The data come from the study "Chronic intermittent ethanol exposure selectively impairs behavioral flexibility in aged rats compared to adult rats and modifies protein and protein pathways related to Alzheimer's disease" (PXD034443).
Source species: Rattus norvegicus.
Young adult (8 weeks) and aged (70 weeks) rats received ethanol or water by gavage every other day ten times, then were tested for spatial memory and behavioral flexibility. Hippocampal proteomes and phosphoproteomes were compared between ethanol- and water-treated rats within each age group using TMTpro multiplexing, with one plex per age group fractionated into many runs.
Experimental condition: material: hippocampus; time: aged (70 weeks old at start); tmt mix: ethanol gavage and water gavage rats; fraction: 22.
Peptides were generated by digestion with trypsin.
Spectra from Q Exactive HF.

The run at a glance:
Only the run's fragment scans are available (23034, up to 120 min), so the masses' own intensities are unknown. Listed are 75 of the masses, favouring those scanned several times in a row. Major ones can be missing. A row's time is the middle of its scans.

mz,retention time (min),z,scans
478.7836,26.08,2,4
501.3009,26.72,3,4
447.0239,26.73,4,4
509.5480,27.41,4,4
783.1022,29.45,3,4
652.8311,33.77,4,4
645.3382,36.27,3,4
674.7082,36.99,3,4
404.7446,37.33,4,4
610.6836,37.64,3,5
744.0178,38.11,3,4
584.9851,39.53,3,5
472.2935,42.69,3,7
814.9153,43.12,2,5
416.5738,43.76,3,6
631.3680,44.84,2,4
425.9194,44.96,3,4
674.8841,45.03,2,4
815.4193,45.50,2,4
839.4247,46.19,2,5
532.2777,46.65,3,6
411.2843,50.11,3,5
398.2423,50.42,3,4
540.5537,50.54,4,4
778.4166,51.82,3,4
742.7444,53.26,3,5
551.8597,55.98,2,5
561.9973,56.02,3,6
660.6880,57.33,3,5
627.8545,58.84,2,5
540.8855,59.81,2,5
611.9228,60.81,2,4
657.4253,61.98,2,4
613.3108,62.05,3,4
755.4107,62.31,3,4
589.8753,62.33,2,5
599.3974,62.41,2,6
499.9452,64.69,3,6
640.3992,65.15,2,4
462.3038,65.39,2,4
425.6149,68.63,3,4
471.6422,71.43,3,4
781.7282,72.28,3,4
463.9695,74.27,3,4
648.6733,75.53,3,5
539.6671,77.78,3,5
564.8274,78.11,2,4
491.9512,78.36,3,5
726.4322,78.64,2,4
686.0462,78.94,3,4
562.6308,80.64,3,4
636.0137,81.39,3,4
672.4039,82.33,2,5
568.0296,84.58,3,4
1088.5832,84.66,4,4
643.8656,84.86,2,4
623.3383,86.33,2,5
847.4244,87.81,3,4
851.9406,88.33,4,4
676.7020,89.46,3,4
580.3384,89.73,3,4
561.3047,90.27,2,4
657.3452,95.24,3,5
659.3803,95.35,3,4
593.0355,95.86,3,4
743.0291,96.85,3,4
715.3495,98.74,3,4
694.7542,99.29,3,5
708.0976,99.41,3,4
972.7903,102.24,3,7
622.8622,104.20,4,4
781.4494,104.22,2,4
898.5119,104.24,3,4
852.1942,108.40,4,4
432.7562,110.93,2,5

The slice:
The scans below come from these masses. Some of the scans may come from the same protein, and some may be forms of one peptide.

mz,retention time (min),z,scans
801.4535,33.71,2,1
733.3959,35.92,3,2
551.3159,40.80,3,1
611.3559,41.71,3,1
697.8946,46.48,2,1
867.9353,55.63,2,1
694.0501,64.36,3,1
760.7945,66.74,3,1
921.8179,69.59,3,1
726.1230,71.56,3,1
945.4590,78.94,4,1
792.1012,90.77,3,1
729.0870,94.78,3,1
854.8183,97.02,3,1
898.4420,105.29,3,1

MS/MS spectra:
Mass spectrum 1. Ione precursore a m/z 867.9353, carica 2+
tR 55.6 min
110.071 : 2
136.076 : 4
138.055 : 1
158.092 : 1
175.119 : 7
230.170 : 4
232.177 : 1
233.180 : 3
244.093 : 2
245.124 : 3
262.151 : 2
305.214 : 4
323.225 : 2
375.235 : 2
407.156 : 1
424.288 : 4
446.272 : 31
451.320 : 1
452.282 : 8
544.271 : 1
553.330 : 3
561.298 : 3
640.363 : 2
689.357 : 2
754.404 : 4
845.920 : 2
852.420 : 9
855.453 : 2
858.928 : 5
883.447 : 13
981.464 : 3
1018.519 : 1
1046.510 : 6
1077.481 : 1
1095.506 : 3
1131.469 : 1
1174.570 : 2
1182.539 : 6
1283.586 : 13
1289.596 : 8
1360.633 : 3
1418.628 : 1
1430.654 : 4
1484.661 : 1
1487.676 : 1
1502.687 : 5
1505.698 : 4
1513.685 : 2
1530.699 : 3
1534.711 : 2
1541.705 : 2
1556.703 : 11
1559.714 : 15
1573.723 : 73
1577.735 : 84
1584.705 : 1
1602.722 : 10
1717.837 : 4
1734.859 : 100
Call: (+304.21)-FTSNEYQDALSR - confident
Source protein: N-acetylgalactosamine-6-sulfatase (Galns, Q32KJ6)
Labelled peaks: y1 = 175.119, y2 = 262.151, y3 = 375.235, y4 = 446.272, y5 = 561.298, y6 = 689.357, y7 = 852.420, y8 = 981.464, y9 = 1095.506, y10 = 1182.539, y11 = 1283.586, b1 = 452.282, b2 = 553.330, b3 = 640.363, b4 = 754.404, b5 = 883.447, b6 = 1046.510, b7 = 1174.570, b8 = 1289.596, b9 = 1360.633, y1-NH3 = 158.092, y2-NH3 = 245.124, y5-NH3 = 544.271, a1 = 424.288, a5 = 855.453, a6 = 1018.519, prec-H2O²⁺ = 858.928, prec = 1734.859, internal NEY = 407.156, immonium Y = 136.076, whole tag = 305.214

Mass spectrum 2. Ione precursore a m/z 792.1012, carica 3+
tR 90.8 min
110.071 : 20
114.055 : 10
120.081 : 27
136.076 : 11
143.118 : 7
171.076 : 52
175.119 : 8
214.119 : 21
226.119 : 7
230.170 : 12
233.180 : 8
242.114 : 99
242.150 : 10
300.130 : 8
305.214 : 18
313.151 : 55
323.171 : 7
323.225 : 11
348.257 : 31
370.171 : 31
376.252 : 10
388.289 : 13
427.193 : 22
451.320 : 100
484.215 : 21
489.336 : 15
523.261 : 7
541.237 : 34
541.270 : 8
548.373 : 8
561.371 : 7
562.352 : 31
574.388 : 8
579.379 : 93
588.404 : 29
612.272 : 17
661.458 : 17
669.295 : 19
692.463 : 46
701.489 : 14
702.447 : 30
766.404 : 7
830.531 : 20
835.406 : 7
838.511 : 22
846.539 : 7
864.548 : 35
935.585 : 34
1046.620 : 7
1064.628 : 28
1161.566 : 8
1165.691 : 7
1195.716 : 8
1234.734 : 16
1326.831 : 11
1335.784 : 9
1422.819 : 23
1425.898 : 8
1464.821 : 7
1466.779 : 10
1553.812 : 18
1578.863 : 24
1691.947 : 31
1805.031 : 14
Call: (+42.01)-AGAAGGGGAGLAVSTGLEAATLQK(+304.21) - confident
Source protein: Mitotic spindle organizing protein 2B (Mzt2b, A0ABK0M5Y9)
Labelled peaks: y1 = 451.320, y2 = 579.379, y3 = 692.463, y5 = 864.548, y6 = 935.585, y7 = 1064.628, y9 = 1234.734, y10 = 1335.784, y11 = 1422.819, b1 = 114.055, b2 = 171.076, b3 = 242.114, b4 = 313.151, b5 = 370.171, b6 = 427.193, b7 = 484.215, b8 = 541.237, b9 = 612.272, b10 = 669.295, y2-H2O = 561.371, y2-NH3 = 562.352, y5-H2O = 846.539, y7-H2O = 1046.620, b12-H2O = 835.406, a3 = 214.119, internal LQ = 242.150, whole tag = 305.214

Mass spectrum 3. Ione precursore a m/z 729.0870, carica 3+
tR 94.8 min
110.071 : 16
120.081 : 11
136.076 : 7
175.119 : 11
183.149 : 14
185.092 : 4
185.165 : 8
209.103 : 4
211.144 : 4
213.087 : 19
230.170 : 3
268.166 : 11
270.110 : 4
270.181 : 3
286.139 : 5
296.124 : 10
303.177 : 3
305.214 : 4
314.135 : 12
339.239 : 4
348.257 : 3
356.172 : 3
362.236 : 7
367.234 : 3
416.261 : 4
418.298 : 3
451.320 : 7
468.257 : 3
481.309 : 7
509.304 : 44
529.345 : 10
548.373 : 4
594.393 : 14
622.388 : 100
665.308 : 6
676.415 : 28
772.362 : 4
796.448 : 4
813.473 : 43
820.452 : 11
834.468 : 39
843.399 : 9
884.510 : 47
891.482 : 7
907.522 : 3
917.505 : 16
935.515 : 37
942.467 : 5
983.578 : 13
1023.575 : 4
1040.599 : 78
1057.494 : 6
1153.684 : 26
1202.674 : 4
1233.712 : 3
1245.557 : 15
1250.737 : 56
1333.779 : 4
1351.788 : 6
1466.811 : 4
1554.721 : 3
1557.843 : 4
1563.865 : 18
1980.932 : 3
Call: (+304.21)-GFIPDTPIGVAHFLLQR - confident
Source protein: IQ motif and SEC7 domain-containing protein 3 (Iqsec3, Q76M68)
Labelled peaks: y1 = 175.119, y2 = 303.177, y3 = 416.261, y4 = 529.345, y5 = 676.415, y6 = 813.473, y7 = 884.510, y8 = 983.578, y9 = 1040.599, y10 = 1153.684, y11 = 1250.737, y12 = 1351.788, y13 = 1466.811, y14 = 1563.865, b1 = 362.236, b2 = 509.304, b3 = 622.388, b5 = 834.468, b6 = 935.515, b9 = 1202.674, y6-NH3 = 796.448, y9-NH3 = 1023.575, y11-NH3 = 1233.712, y12-H2O = 1333.779, b6-H2O = 917.505, a2 = 481.309, a3 = 594.393, a6 = 907.522, internal IP-CO = 183.149, internal PD-CO = 185.092, internal AH = 209.103, internal IP = 211.144, internal PD = 213.087, internal PIG = 268.166, internal IGV = 270.181, internal PDT-H2O = 296.124, internal PDT = 314.135, internal AHF = 356.172, internal PIGV = 367.234, immonium H = 110.071, immonium F = 120.081, whole tag = 305.214

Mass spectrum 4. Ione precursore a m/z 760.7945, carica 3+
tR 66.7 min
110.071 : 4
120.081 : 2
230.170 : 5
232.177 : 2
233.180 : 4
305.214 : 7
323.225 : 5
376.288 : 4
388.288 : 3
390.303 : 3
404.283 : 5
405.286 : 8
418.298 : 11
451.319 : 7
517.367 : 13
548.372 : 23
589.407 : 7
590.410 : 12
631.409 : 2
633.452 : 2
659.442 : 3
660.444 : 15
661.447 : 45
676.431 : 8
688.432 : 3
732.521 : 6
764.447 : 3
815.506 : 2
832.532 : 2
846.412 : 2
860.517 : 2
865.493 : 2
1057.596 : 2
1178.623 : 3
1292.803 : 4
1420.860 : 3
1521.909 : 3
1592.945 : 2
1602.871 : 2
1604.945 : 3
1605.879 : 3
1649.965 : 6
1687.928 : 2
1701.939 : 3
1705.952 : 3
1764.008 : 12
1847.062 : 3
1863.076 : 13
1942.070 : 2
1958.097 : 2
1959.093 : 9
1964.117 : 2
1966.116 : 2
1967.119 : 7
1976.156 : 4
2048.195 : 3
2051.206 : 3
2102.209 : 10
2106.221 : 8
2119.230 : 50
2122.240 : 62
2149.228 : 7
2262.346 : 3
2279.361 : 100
Call: (+304.21)-LVNGATQSFIIRPQK(+304.21) - confident
Source protein: Focal adhesion kinase 1 (Ptk2, O35346)
Labelled peaks: y1 = 451.319, y3 = 676.431, y4 = 832.532, y8 = 1292.803, y9 = 1420.860, y10 = 1521.909, y11 = 1592.945, y12 = 1649.965, y13 = 1764.008, y14 = 1863.076, b1 = 418.298, b2 = 517.367, b3 = 631.409, b4 = 688.432, b6 = 860.517, b12 = 1604.945, y4-NH3 = 815.506, b8-H2O = 1057.596, a1 = 390.303, immonium F = 120.081, whole tag = 305.214

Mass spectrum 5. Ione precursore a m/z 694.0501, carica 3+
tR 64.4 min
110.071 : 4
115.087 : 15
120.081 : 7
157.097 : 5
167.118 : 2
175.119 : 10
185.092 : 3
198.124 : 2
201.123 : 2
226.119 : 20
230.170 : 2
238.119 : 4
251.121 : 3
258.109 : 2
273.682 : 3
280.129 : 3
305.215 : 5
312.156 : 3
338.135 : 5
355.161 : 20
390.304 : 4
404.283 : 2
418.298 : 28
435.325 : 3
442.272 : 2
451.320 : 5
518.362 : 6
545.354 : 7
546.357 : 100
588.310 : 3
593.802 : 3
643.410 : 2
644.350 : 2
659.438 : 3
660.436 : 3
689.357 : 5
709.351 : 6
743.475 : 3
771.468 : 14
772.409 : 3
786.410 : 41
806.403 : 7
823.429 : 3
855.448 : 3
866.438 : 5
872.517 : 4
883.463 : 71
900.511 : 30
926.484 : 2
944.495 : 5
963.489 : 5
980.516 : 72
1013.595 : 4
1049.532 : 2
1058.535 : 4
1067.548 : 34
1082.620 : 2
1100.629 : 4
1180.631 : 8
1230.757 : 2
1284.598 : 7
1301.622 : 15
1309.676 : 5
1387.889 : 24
Call: (+304.21)-LQPQEISPPPTANLDR - confident
Source protein: Focal adhesion kinase 1 (Ptk2, O35346)
Labelled peaks: y1 = 175.119, y5 = 588.310, y6 = 689.357, y7 = 786.410, y8 = 883.463, y9 = 980.516, y10 = 1067.548, y11 = 1180.631, y12 = 1309.676, b1 = 418.298, b2 = 546.357, b3 = 643.410, b4 = 771.468, b5 = 900.511, b6 = 1013.595, b7 = 1100.629, y8-NH3 = 866.438, y9-NH3 = 963.489, y10-H2O = 1049.532, b7-H2O = 1082.620, a1 = 390.304, a2 = 518.362, a4 = 743.475, a5 = 872.517, internal SP-CO = 157.097, internal SP = 185.092, internal QP-CO = 198.124, internal IS = 201.123, internal QP = 226.119, internal QE = 258.109, internal PQE = 355.161, whole tag = 305.215
Further peaks fit a co-eluting peptide: (+304.21)-HMAQTANQDPASIMFN [z=3] - y2 = 280.129, b3 = 644.350, b4 = 772.409, b6 = 944.495, b7 = 1058.535, b9 = 1301.622

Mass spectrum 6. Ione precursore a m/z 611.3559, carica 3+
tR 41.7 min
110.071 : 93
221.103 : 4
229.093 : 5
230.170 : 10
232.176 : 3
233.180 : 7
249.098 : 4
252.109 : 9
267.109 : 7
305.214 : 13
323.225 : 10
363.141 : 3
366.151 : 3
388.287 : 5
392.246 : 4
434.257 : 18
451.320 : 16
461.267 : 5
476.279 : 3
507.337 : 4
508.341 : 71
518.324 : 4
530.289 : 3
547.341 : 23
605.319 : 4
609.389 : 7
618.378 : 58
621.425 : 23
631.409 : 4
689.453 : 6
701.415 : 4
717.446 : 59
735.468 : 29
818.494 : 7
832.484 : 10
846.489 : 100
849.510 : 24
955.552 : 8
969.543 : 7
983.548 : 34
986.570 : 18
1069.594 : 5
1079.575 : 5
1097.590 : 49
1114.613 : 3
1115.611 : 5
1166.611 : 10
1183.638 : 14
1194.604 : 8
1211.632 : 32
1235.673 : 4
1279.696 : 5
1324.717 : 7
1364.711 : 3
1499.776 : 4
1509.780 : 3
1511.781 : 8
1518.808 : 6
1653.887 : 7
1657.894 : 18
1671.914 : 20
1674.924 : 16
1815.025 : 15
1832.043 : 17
Call: (+304.21)-EIAVEHNNLGK(+304.21) - confident
Source protein: Semaphorin 6D (Sema6d, A0A0G2JZC4)
Labelled peaks: y1 = 451.320, y2 = 508.341, y3 = 621.425, y4 = 735.468, y5 = 849.510, y6 = 986.570, y7 = 1115.611, b1 = 434.257, b2 = 547.341, b3 = 618.378, b4 = 717.446, b5 = 846.489, b6 = 983.548, b7 = 1097.590, b8 = 1211.632, b9 = 1324.717, y5-NH3 = 832.484, y6-NH3 = 969.543, b7-H2O = 1079.575, b8-NH3 = 1194.604, b10-NH3 = 1364.711, a4 = 689.453, a5 = 818.494, a6 = 955.552, a7 = 1069.594, a8 = 1183.638, prec = 1832.043, internal NN = 229.093, internal EH-H2O = 249.098, internal HN = 252.109, internal EH = 267.109, internal HNN = 366.151, immonium H = 110.071, whole tag = 305.214

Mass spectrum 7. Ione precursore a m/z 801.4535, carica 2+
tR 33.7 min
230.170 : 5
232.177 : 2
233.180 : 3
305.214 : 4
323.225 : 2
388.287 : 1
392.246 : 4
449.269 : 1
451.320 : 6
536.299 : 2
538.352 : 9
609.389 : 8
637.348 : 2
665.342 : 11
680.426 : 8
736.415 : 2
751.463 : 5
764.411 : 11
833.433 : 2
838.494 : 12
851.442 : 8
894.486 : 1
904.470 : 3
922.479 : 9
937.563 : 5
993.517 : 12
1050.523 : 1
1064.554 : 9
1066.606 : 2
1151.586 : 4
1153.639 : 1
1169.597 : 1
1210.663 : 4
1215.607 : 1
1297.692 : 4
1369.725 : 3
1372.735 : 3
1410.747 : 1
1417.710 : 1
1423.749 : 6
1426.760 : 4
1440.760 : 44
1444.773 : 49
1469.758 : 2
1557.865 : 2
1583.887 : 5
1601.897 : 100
Call: (+304.21)-SGSEVSAAASK(+304.21) - confident
Source protein: IQ motif and SEC7 domain-containing protein 3 (Iqsec3, Q76M68)
Labelled peaks: y1 = 451.320, y2 = 538.352, y3 = 609.389, y4 = 680.426, y5 = 751.463, y6 = 838.494, y7 = 937.563, y8 = 1066.606, y9 = 1153.639, y10 = 1210.663, b1 = 392.246, b2 = 449.269, b3 = 536.299, b4 = 665.342, b5 = 764.411, b6 = 851.442, b7 = 922.479, b8 = 993.517, b9 = 1064.554, b10 = 1151.586, b6-H2O = 833.433, b7-H2O = 904.470, a4 = 637.348, a5 = 736.415, a7 = 894.486, prec = 1601.897, whole tag = 305.214

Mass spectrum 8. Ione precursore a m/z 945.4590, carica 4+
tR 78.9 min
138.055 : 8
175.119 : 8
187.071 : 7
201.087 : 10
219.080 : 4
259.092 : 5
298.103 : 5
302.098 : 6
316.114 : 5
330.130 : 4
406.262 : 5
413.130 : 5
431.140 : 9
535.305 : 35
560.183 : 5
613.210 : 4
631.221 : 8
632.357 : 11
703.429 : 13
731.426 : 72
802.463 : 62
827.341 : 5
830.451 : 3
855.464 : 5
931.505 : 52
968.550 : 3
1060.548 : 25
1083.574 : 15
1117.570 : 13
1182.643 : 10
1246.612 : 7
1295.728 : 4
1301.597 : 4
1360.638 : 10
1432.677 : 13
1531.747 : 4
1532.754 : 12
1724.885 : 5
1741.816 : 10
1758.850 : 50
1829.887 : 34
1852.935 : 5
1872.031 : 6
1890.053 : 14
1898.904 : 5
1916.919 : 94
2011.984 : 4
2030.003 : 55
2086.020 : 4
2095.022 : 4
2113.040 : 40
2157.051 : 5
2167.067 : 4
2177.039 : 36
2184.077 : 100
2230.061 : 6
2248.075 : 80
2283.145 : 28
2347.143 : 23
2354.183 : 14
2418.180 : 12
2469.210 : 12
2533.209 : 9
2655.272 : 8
Call: (+304.21)-TEPVAEEGEDAVAM(+15.99)LSAPETLTEEEQEELRR - confident
Source protein: Tumor protein D52 (Tpd52, A0ABK0LBP7)
Labelled peaks: y1 = 175.119, y6 = 830.451, y12 = 1532.754, y14 = 1758.850, y15 = 1829.887, y16 = 1916.919, y17 = 2030.003, y18 = 2177.039, y19 = 2248.075, y20 = 2347.143, y21 = 2418.180, y22 = 2533.209, b1 = 406.262, b2 = 535.305, b3 = 632.357, b4 = 731.426, b5 = 802.463, b6 = 931.505, b7 = 1060.548, b8 = 1117.570, b9 = 1246.612, b11 = 1432.677, b12 = 1531.747, y10-NH3 = 1301.597, y14-NH3 = 1741.816, y16-H2O = 1898.904, y17-H2O = 2011.984, y18-CH4SO = 2113.040, y19-CH4SO = 2184.077, y19-H2O = 2230.061, y20-CH4SO = 2283.145, y21-CH4SO = 2354.183, y22-CH4SO = 2469.210, y24-CH4SO = 2655.272, a4 = 703.429, internal EG = 187.071, internal AE = 201.087, internal AM(+15.99) = 219.080, internal EE = 259.092, internal EEG-H2O = 298.103, internal GED = 302.098, internal EEG = 316.114, internal AEE = 330.130, internal EGED = 431.140

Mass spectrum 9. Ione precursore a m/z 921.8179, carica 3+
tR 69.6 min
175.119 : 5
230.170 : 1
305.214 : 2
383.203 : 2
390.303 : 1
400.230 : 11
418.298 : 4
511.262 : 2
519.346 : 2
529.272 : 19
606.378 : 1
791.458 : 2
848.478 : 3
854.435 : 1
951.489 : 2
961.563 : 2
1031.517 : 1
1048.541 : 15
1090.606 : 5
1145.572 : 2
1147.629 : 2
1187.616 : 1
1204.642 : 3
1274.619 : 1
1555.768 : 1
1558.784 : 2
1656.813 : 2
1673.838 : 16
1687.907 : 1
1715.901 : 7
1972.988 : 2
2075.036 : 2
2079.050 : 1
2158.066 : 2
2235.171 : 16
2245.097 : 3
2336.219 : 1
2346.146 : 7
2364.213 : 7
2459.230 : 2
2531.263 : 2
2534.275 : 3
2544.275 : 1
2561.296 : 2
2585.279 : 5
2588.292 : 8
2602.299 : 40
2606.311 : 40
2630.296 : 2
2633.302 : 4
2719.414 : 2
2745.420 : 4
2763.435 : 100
Call: (+304.21)-LTSGQGLEGPWERPPPLDEPQR - confident
Source protein: Protein phosphatase 1 regulatory subunit 1B (Ppp1r1b, Q6J4I0)
Labelled peaks: y1 = 175.119, y3 = 400.230, y4 = 529.272, y7 = 854.435, y8 = 951.489, y9 = 1048.541, y10 = 1204.642, y14 = 1673.838, y17 = 1972.988, y19 = 2158.066, y20 = 2245.097, y21 = 2346.146, b1 = 418.298, b2 = 519.346, b3 = 606.378, b5 = 791.458, b6 = 848.478, b7 = 961.563, b8 = 1090.606, b9 = 1147.629, b13 = 1715.901, b18 = 2235.171, b19 = 2364.213, y3-NH3 = 383.203, y4-H2O = 511.262, y9-NH3 = 1031.517, y10-NH3 = 1187.616, y14-NH3 = 1656.813, a1 = 390.303, a13 = 1687.907, a19 = 2336.219, prec = 2763.435, whole tag = 305.214

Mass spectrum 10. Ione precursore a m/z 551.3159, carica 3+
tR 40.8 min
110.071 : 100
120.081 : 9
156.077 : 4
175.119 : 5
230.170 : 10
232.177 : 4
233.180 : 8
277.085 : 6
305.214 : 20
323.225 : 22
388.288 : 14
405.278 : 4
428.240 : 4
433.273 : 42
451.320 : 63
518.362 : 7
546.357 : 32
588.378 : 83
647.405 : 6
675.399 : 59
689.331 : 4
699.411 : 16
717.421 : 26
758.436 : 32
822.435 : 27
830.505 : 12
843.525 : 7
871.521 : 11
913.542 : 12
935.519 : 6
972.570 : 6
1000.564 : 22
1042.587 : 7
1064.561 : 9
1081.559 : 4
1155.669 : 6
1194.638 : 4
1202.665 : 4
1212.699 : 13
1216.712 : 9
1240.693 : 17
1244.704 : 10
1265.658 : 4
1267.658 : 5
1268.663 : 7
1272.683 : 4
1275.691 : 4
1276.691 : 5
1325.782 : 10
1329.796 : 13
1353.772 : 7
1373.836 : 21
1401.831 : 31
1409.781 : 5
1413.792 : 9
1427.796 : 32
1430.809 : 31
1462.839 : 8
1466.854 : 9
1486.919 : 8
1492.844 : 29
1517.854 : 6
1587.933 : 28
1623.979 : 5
Call: (+304.21)-QIEM(+15.99)LEHK(+304.21) - confident
Source protein: IQ motif and SEC7 domain-containing protein 3 (Iqsec3, Q76M68)
Labelled peaks: y1 = 451.320, y2 = 588.378, y3 = 717.421, y4 = 830.505, b1 = 433.273, b2 = 546.357, b3 = 675.399, b4 = 822.435, b5 = 935.519, b6 = 1064.561, y3-H2O = 699.411, y5-CH4SO = 913.542, y6-CH4SO = 1042.587, y7-CH4SO = 1155.669, b4-CH4SO = 758.436, b5-CH4SO = 871.521, b6-CH4SO = 1000.564, a1 = 405.278, a2 = 518.362, a3 = 647.405, internal EM(+15.99) = 277.085, immonium H = 110.071, whole tag = 305.214

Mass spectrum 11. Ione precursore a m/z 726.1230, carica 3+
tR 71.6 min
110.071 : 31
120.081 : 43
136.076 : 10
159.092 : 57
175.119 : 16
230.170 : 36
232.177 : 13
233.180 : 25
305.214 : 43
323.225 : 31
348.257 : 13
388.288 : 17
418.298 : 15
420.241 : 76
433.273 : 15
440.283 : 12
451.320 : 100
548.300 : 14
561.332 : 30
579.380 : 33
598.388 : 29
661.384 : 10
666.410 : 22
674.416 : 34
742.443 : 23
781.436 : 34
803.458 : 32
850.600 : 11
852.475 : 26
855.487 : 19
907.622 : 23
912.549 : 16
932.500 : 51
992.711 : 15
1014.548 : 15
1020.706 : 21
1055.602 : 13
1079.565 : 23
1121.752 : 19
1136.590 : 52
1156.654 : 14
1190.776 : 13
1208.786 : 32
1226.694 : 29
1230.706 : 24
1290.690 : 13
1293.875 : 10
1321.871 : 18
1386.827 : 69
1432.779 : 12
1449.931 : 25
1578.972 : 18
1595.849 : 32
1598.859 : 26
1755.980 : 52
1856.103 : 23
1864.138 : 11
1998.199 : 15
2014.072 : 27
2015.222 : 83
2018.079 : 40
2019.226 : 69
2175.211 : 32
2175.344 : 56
Call: (+304.21)-K(+304.21)LGITSLQEFK(+304.21) - probable
Source protein: Tumor protein D52 (Tpd52, A0ABK0LBP7)
Labelled peaks: y1 = 451.320, y2 = 598.388, y4 = 855.487, y6 = 1055.602, y7 = 1156.654, b2 = 850.600, b3 = 907.622, b4 = 1020.706, b5 = 1121.752, b6 = 1208.786, b7 = 1321.871, b8 = 1449.931, b9 = 1578.972, b6-H2O = 1190.776, a4 = 992.711, a7 = 1293.875, immonium F = 120.081, whole tag = 305.214

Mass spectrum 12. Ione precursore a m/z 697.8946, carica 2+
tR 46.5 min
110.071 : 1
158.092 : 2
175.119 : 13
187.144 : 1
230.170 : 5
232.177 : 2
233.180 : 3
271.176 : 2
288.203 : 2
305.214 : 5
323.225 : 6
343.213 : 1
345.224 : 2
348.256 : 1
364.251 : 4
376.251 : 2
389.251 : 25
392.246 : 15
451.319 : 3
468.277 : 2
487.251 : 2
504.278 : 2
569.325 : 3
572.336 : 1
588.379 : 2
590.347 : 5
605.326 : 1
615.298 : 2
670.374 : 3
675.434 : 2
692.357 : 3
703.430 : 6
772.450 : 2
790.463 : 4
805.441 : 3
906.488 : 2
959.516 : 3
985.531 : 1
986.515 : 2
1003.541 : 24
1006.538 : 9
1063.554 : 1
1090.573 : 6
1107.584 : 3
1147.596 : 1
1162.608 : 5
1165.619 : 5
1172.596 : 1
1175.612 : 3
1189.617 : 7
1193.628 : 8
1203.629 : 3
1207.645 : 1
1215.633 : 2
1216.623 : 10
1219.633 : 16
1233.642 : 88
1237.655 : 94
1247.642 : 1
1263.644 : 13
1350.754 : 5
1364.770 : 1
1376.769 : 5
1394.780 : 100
Call: (+304.21)-SPTLSTDTLR - confident
Source protein: IQ motif and SEC7 domain-containing protein 3 (Iqsec3, Q76M68)
Labelled peaks: y1 = 175.119, y2 = 288.203, y3 = 389.251, y4 = 504.278, y5 = 605.326, y6 = 692.357, y7 = 805.441, y8 = 906.488, y9 = 1003.541, b1 = 392.246, b3 = 590.347, b4 = 703.430, b5 = 790.463, b7 = 1006.538, b8 = 1107.584, y1-NH3 = 158.092, y2-NH3 = 271.176, y4-NH3 = 487.251, y9-H2O = 985.531, y9-NH3 = 986.515, b3-H2O = 572.336, b5-H2O = 772.450, a1 = 364.251, a4 = 675.434, prec = 1394.780, internal PTLSTD = 615.298, whole tag = 305.214

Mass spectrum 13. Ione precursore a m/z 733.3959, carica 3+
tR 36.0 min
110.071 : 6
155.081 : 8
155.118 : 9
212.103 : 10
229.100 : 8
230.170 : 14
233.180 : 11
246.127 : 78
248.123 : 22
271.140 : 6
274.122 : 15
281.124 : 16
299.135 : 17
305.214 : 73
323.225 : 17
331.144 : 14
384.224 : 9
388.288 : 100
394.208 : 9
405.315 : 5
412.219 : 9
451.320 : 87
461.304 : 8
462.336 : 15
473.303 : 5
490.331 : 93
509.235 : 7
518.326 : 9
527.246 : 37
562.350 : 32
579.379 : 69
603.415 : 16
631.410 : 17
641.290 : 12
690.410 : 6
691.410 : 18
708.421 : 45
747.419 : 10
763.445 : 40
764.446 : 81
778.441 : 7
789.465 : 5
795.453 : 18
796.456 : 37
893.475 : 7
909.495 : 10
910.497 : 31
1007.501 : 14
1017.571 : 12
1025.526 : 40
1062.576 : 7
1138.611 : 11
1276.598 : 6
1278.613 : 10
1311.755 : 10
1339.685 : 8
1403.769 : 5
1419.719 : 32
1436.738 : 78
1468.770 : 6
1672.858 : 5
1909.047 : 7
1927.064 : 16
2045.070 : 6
Call: C(+57.02)IGK(+304.21)PGGSLDNSEQK(+304.21) - confident
Source protein: Mitochondrial import inner membrane translocase subunit Tim13 (Timm13, P62076)
Labelled peaks: y1 = 451.320, y2 = 579.379, y3 = 708.421, y4 = 795.453, y5 = 909.495, b2 = 274.122, b3 = 331.144, b4 = 763.445, y2-NH3 = 562.350, y3-H2O = 690.410, y6-NH3 = 1007.501, a2 = 246.127, internal PGG = 212.103, internal PGGS = 299.135, internal PGGSL = 412.219, internal PGGSLD = 527.246, internal IGK(+304.21) = 603.415, whole tag = 305.214

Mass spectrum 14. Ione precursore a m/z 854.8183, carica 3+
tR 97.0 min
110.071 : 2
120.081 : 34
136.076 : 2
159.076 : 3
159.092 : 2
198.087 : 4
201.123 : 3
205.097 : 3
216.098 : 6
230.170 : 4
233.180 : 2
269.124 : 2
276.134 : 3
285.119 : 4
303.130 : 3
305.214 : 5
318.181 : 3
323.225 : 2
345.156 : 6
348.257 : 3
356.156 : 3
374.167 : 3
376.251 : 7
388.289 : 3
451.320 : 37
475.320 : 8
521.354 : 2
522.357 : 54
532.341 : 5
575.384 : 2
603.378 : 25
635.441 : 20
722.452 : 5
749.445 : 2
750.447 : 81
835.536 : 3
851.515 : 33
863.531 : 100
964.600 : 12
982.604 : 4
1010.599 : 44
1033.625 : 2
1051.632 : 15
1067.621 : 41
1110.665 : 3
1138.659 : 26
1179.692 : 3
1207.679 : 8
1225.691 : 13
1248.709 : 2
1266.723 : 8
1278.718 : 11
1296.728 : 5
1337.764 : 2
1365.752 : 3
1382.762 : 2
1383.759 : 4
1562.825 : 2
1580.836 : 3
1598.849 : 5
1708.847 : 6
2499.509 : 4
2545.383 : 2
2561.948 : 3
Call: (+304.21)-AVGAFLFGASASQSLTDIAK(+304.21) - confident
Source protein: Phospholipid phosphatase 1 (Plpp1, O08564)
Labelled peaks: y1 = 451.320, y2 = 522.357, y3 = 635.441, y5 = 851.515, y6 = 964.600, y7 = 1051.632, y8 = 1179.692, y9 = 1266.723, y10 = 1337.764, b1 = 376.251, b2 = 475.320, b3 = 532.341, b4 = 603.378, b5 = 750.447, b6 = 863.531, b7 = 1010.599, b8 = 1067.621, b9 = 1138.659, b10 = 1225.691, b11 = 1296.728, b12 = 1383.759, b14 = 1598.849, y7-H2O = 1033.625, y9-H2O = 1248.709, b10-H2O = 1207.679, b11-H2O = 1278.718, b12-H2O = 1365.752, b14-H2O = 1580.836, a1 = 348.257, a4 = 575.384, a5 = 722.452, a6 = 835.536, a7 = 982.604, a9 = 1110.665, internal AS = 159.076, internal SQ-H2O = 198.087, internal SL = 201.123, internal FG = 205.097, internal SQ = 216.098, internal GAF = 276.134, internal SQS-H2O = 285.119, internal SQS = 303.130, internal LFG = 318.181, internal SASQ = 374.167, immonium F = 120.081, whole tag = 305.214

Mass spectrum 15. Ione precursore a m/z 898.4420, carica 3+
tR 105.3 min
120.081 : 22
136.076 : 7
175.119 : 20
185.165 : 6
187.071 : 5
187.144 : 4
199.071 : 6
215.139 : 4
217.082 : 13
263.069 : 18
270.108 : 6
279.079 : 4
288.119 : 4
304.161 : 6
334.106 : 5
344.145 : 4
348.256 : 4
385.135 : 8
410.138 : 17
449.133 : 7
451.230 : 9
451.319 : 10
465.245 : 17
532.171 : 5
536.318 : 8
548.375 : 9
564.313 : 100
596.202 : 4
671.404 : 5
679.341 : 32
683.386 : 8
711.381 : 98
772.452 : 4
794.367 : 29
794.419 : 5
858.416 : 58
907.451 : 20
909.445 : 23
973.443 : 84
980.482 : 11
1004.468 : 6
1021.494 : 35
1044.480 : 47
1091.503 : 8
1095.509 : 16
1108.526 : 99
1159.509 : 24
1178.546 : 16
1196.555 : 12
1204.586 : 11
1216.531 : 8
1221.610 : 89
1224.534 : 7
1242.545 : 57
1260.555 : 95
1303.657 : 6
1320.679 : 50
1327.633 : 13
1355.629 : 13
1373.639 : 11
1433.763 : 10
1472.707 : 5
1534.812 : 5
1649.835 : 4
Call: (+304.21)-C(+57.02)VFM(+15.99)DADTLVLSNIDDLFER - confident
Source protein: Glycogenin-1 (Gyg1, O08730)
Labelled peaks: y1 = 175.119, y2 = 304.161, y3 = 451.230, y5 = 679.341, y6 = 794.367, y7 = 907.451, y8 = 1021.494, y9 = 1108.526, y10 = 1221.610, y11 = 1320.679, y12 = 1433.763, y13 = 1534.812, y14 = 1649.835, b1 = 465.245, b2 = 564.313, b3 = 711.381, b4 = 858.416, b5 = 973.443, b6 = 1044.480, b7 = 1159.509, b8 = 1260.555, b9 = 1373.639, b10 = 1472.707, y8-NH3 = 1004.468, y9-NH3 = 1091.503, y10-NH3 = 1204.586, y11-NH3 = 1303.657, y16-H2O²⁺ = 909.445, b4-CH4SO = 794.419, b6-CH4SO = 980.482, b7-CH4SO = 1095.509, b8-CH4SO = 1196.555, b8-H2O = 1242.545, b9-H2O = 1355.629, a2 = 536.318, a3 = 683.386, internal DA = 187.071, internal TL-CO = 187.144, internal DT-H2O = 199.071, internal TL = 215.139, internal DT = 217.082, internal M(+15.99)D = 263.069, internal ADT-H2O = 270.108, internal ADT = 288.119, internal M(+15.99)DA = 334.106, internal IDD = 344.145, internal FM(+15.99)D = 410.138, internal M(+15.99)DAD = 449.133, immonium F = 120.081

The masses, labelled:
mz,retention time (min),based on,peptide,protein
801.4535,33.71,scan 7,(+304.21)-SGSEVSAAASK(+304.21),Iqsec3
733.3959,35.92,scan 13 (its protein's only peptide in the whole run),C(+57.02)IGK(+304.21)PGGSLDNSEQK(+304.21),Timm13 (rests on one peptide)
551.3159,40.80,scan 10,(+304.21)-QIEM(+15.99)LEHK(+304.21),Iqsec3
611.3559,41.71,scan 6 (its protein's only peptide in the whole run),(+304.21)-EIAVEHNNLGK(+304.21),Sema6d (rests on one peptide)
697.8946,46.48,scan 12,(+304.21)-SPTLSTDTLR,Iqsec3
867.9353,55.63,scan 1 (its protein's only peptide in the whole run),(+304.21)-FTSNEYQDALSR,Galns (rests on one peptide)
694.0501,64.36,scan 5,(+304.21)-LQPQEISPPPTANLDR,Ptk2
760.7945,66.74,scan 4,(+304.21)-LVNGATQSFIIRPQK(+304.21),Ptk2
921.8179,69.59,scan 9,(+304.21)-LTSGQGLEGPWERPPPLDEPQR,Ppp1r1b
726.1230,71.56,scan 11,(+304.21)-K(+304.21)LGITSLQEFK(+304.21),Tpd52
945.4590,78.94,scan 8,(+304.21)-TEPVAEEGEDAVAM(+15.99)LSAPETLTEEEQEELRR,Tpd52
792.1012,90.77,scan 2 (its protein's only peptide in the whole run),(+42.01)-AGAAGGGGAGLAVSTGLEAATLQK(+304.21),Mzt2b (rests on one peptide)
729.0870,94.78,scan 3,(+304.21)-GFIPDTPIGVAHFLLQR,Iqsec3
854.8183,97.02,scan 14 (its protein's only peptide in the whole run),(+304.21)-AVGAFLFGASASQSLTDIAK(+304.21),Plpp1 (rests on one peptide)
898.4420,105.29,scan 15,(+304.21)-C(+57.02)VFM(+15.99)DADTLVLSNIDDLFER,Gyg1

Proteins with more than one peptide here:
- Scans 3, 7, 10 and 12: 4 peptides of IQ motif and SEC7 domain-containing protein 3 (Iqsec3, Q76M68). These scans cover residues 297-304, 611-621, 644-653 and 679-695 of its 1194 residues.
- Scans 4 and 5: 2 peptides of Focal adhesion kinase 1 (Ptk2, O35346). These scans cover residues 350-364 and 907-922 of its 1055 residues.
- Scans 8 and 11: 2 peptides of Tumor protein D52 (Tpd52, A0ABK0LBP7). These scans cover residues 149-179 and 208-218 of its 346 residues.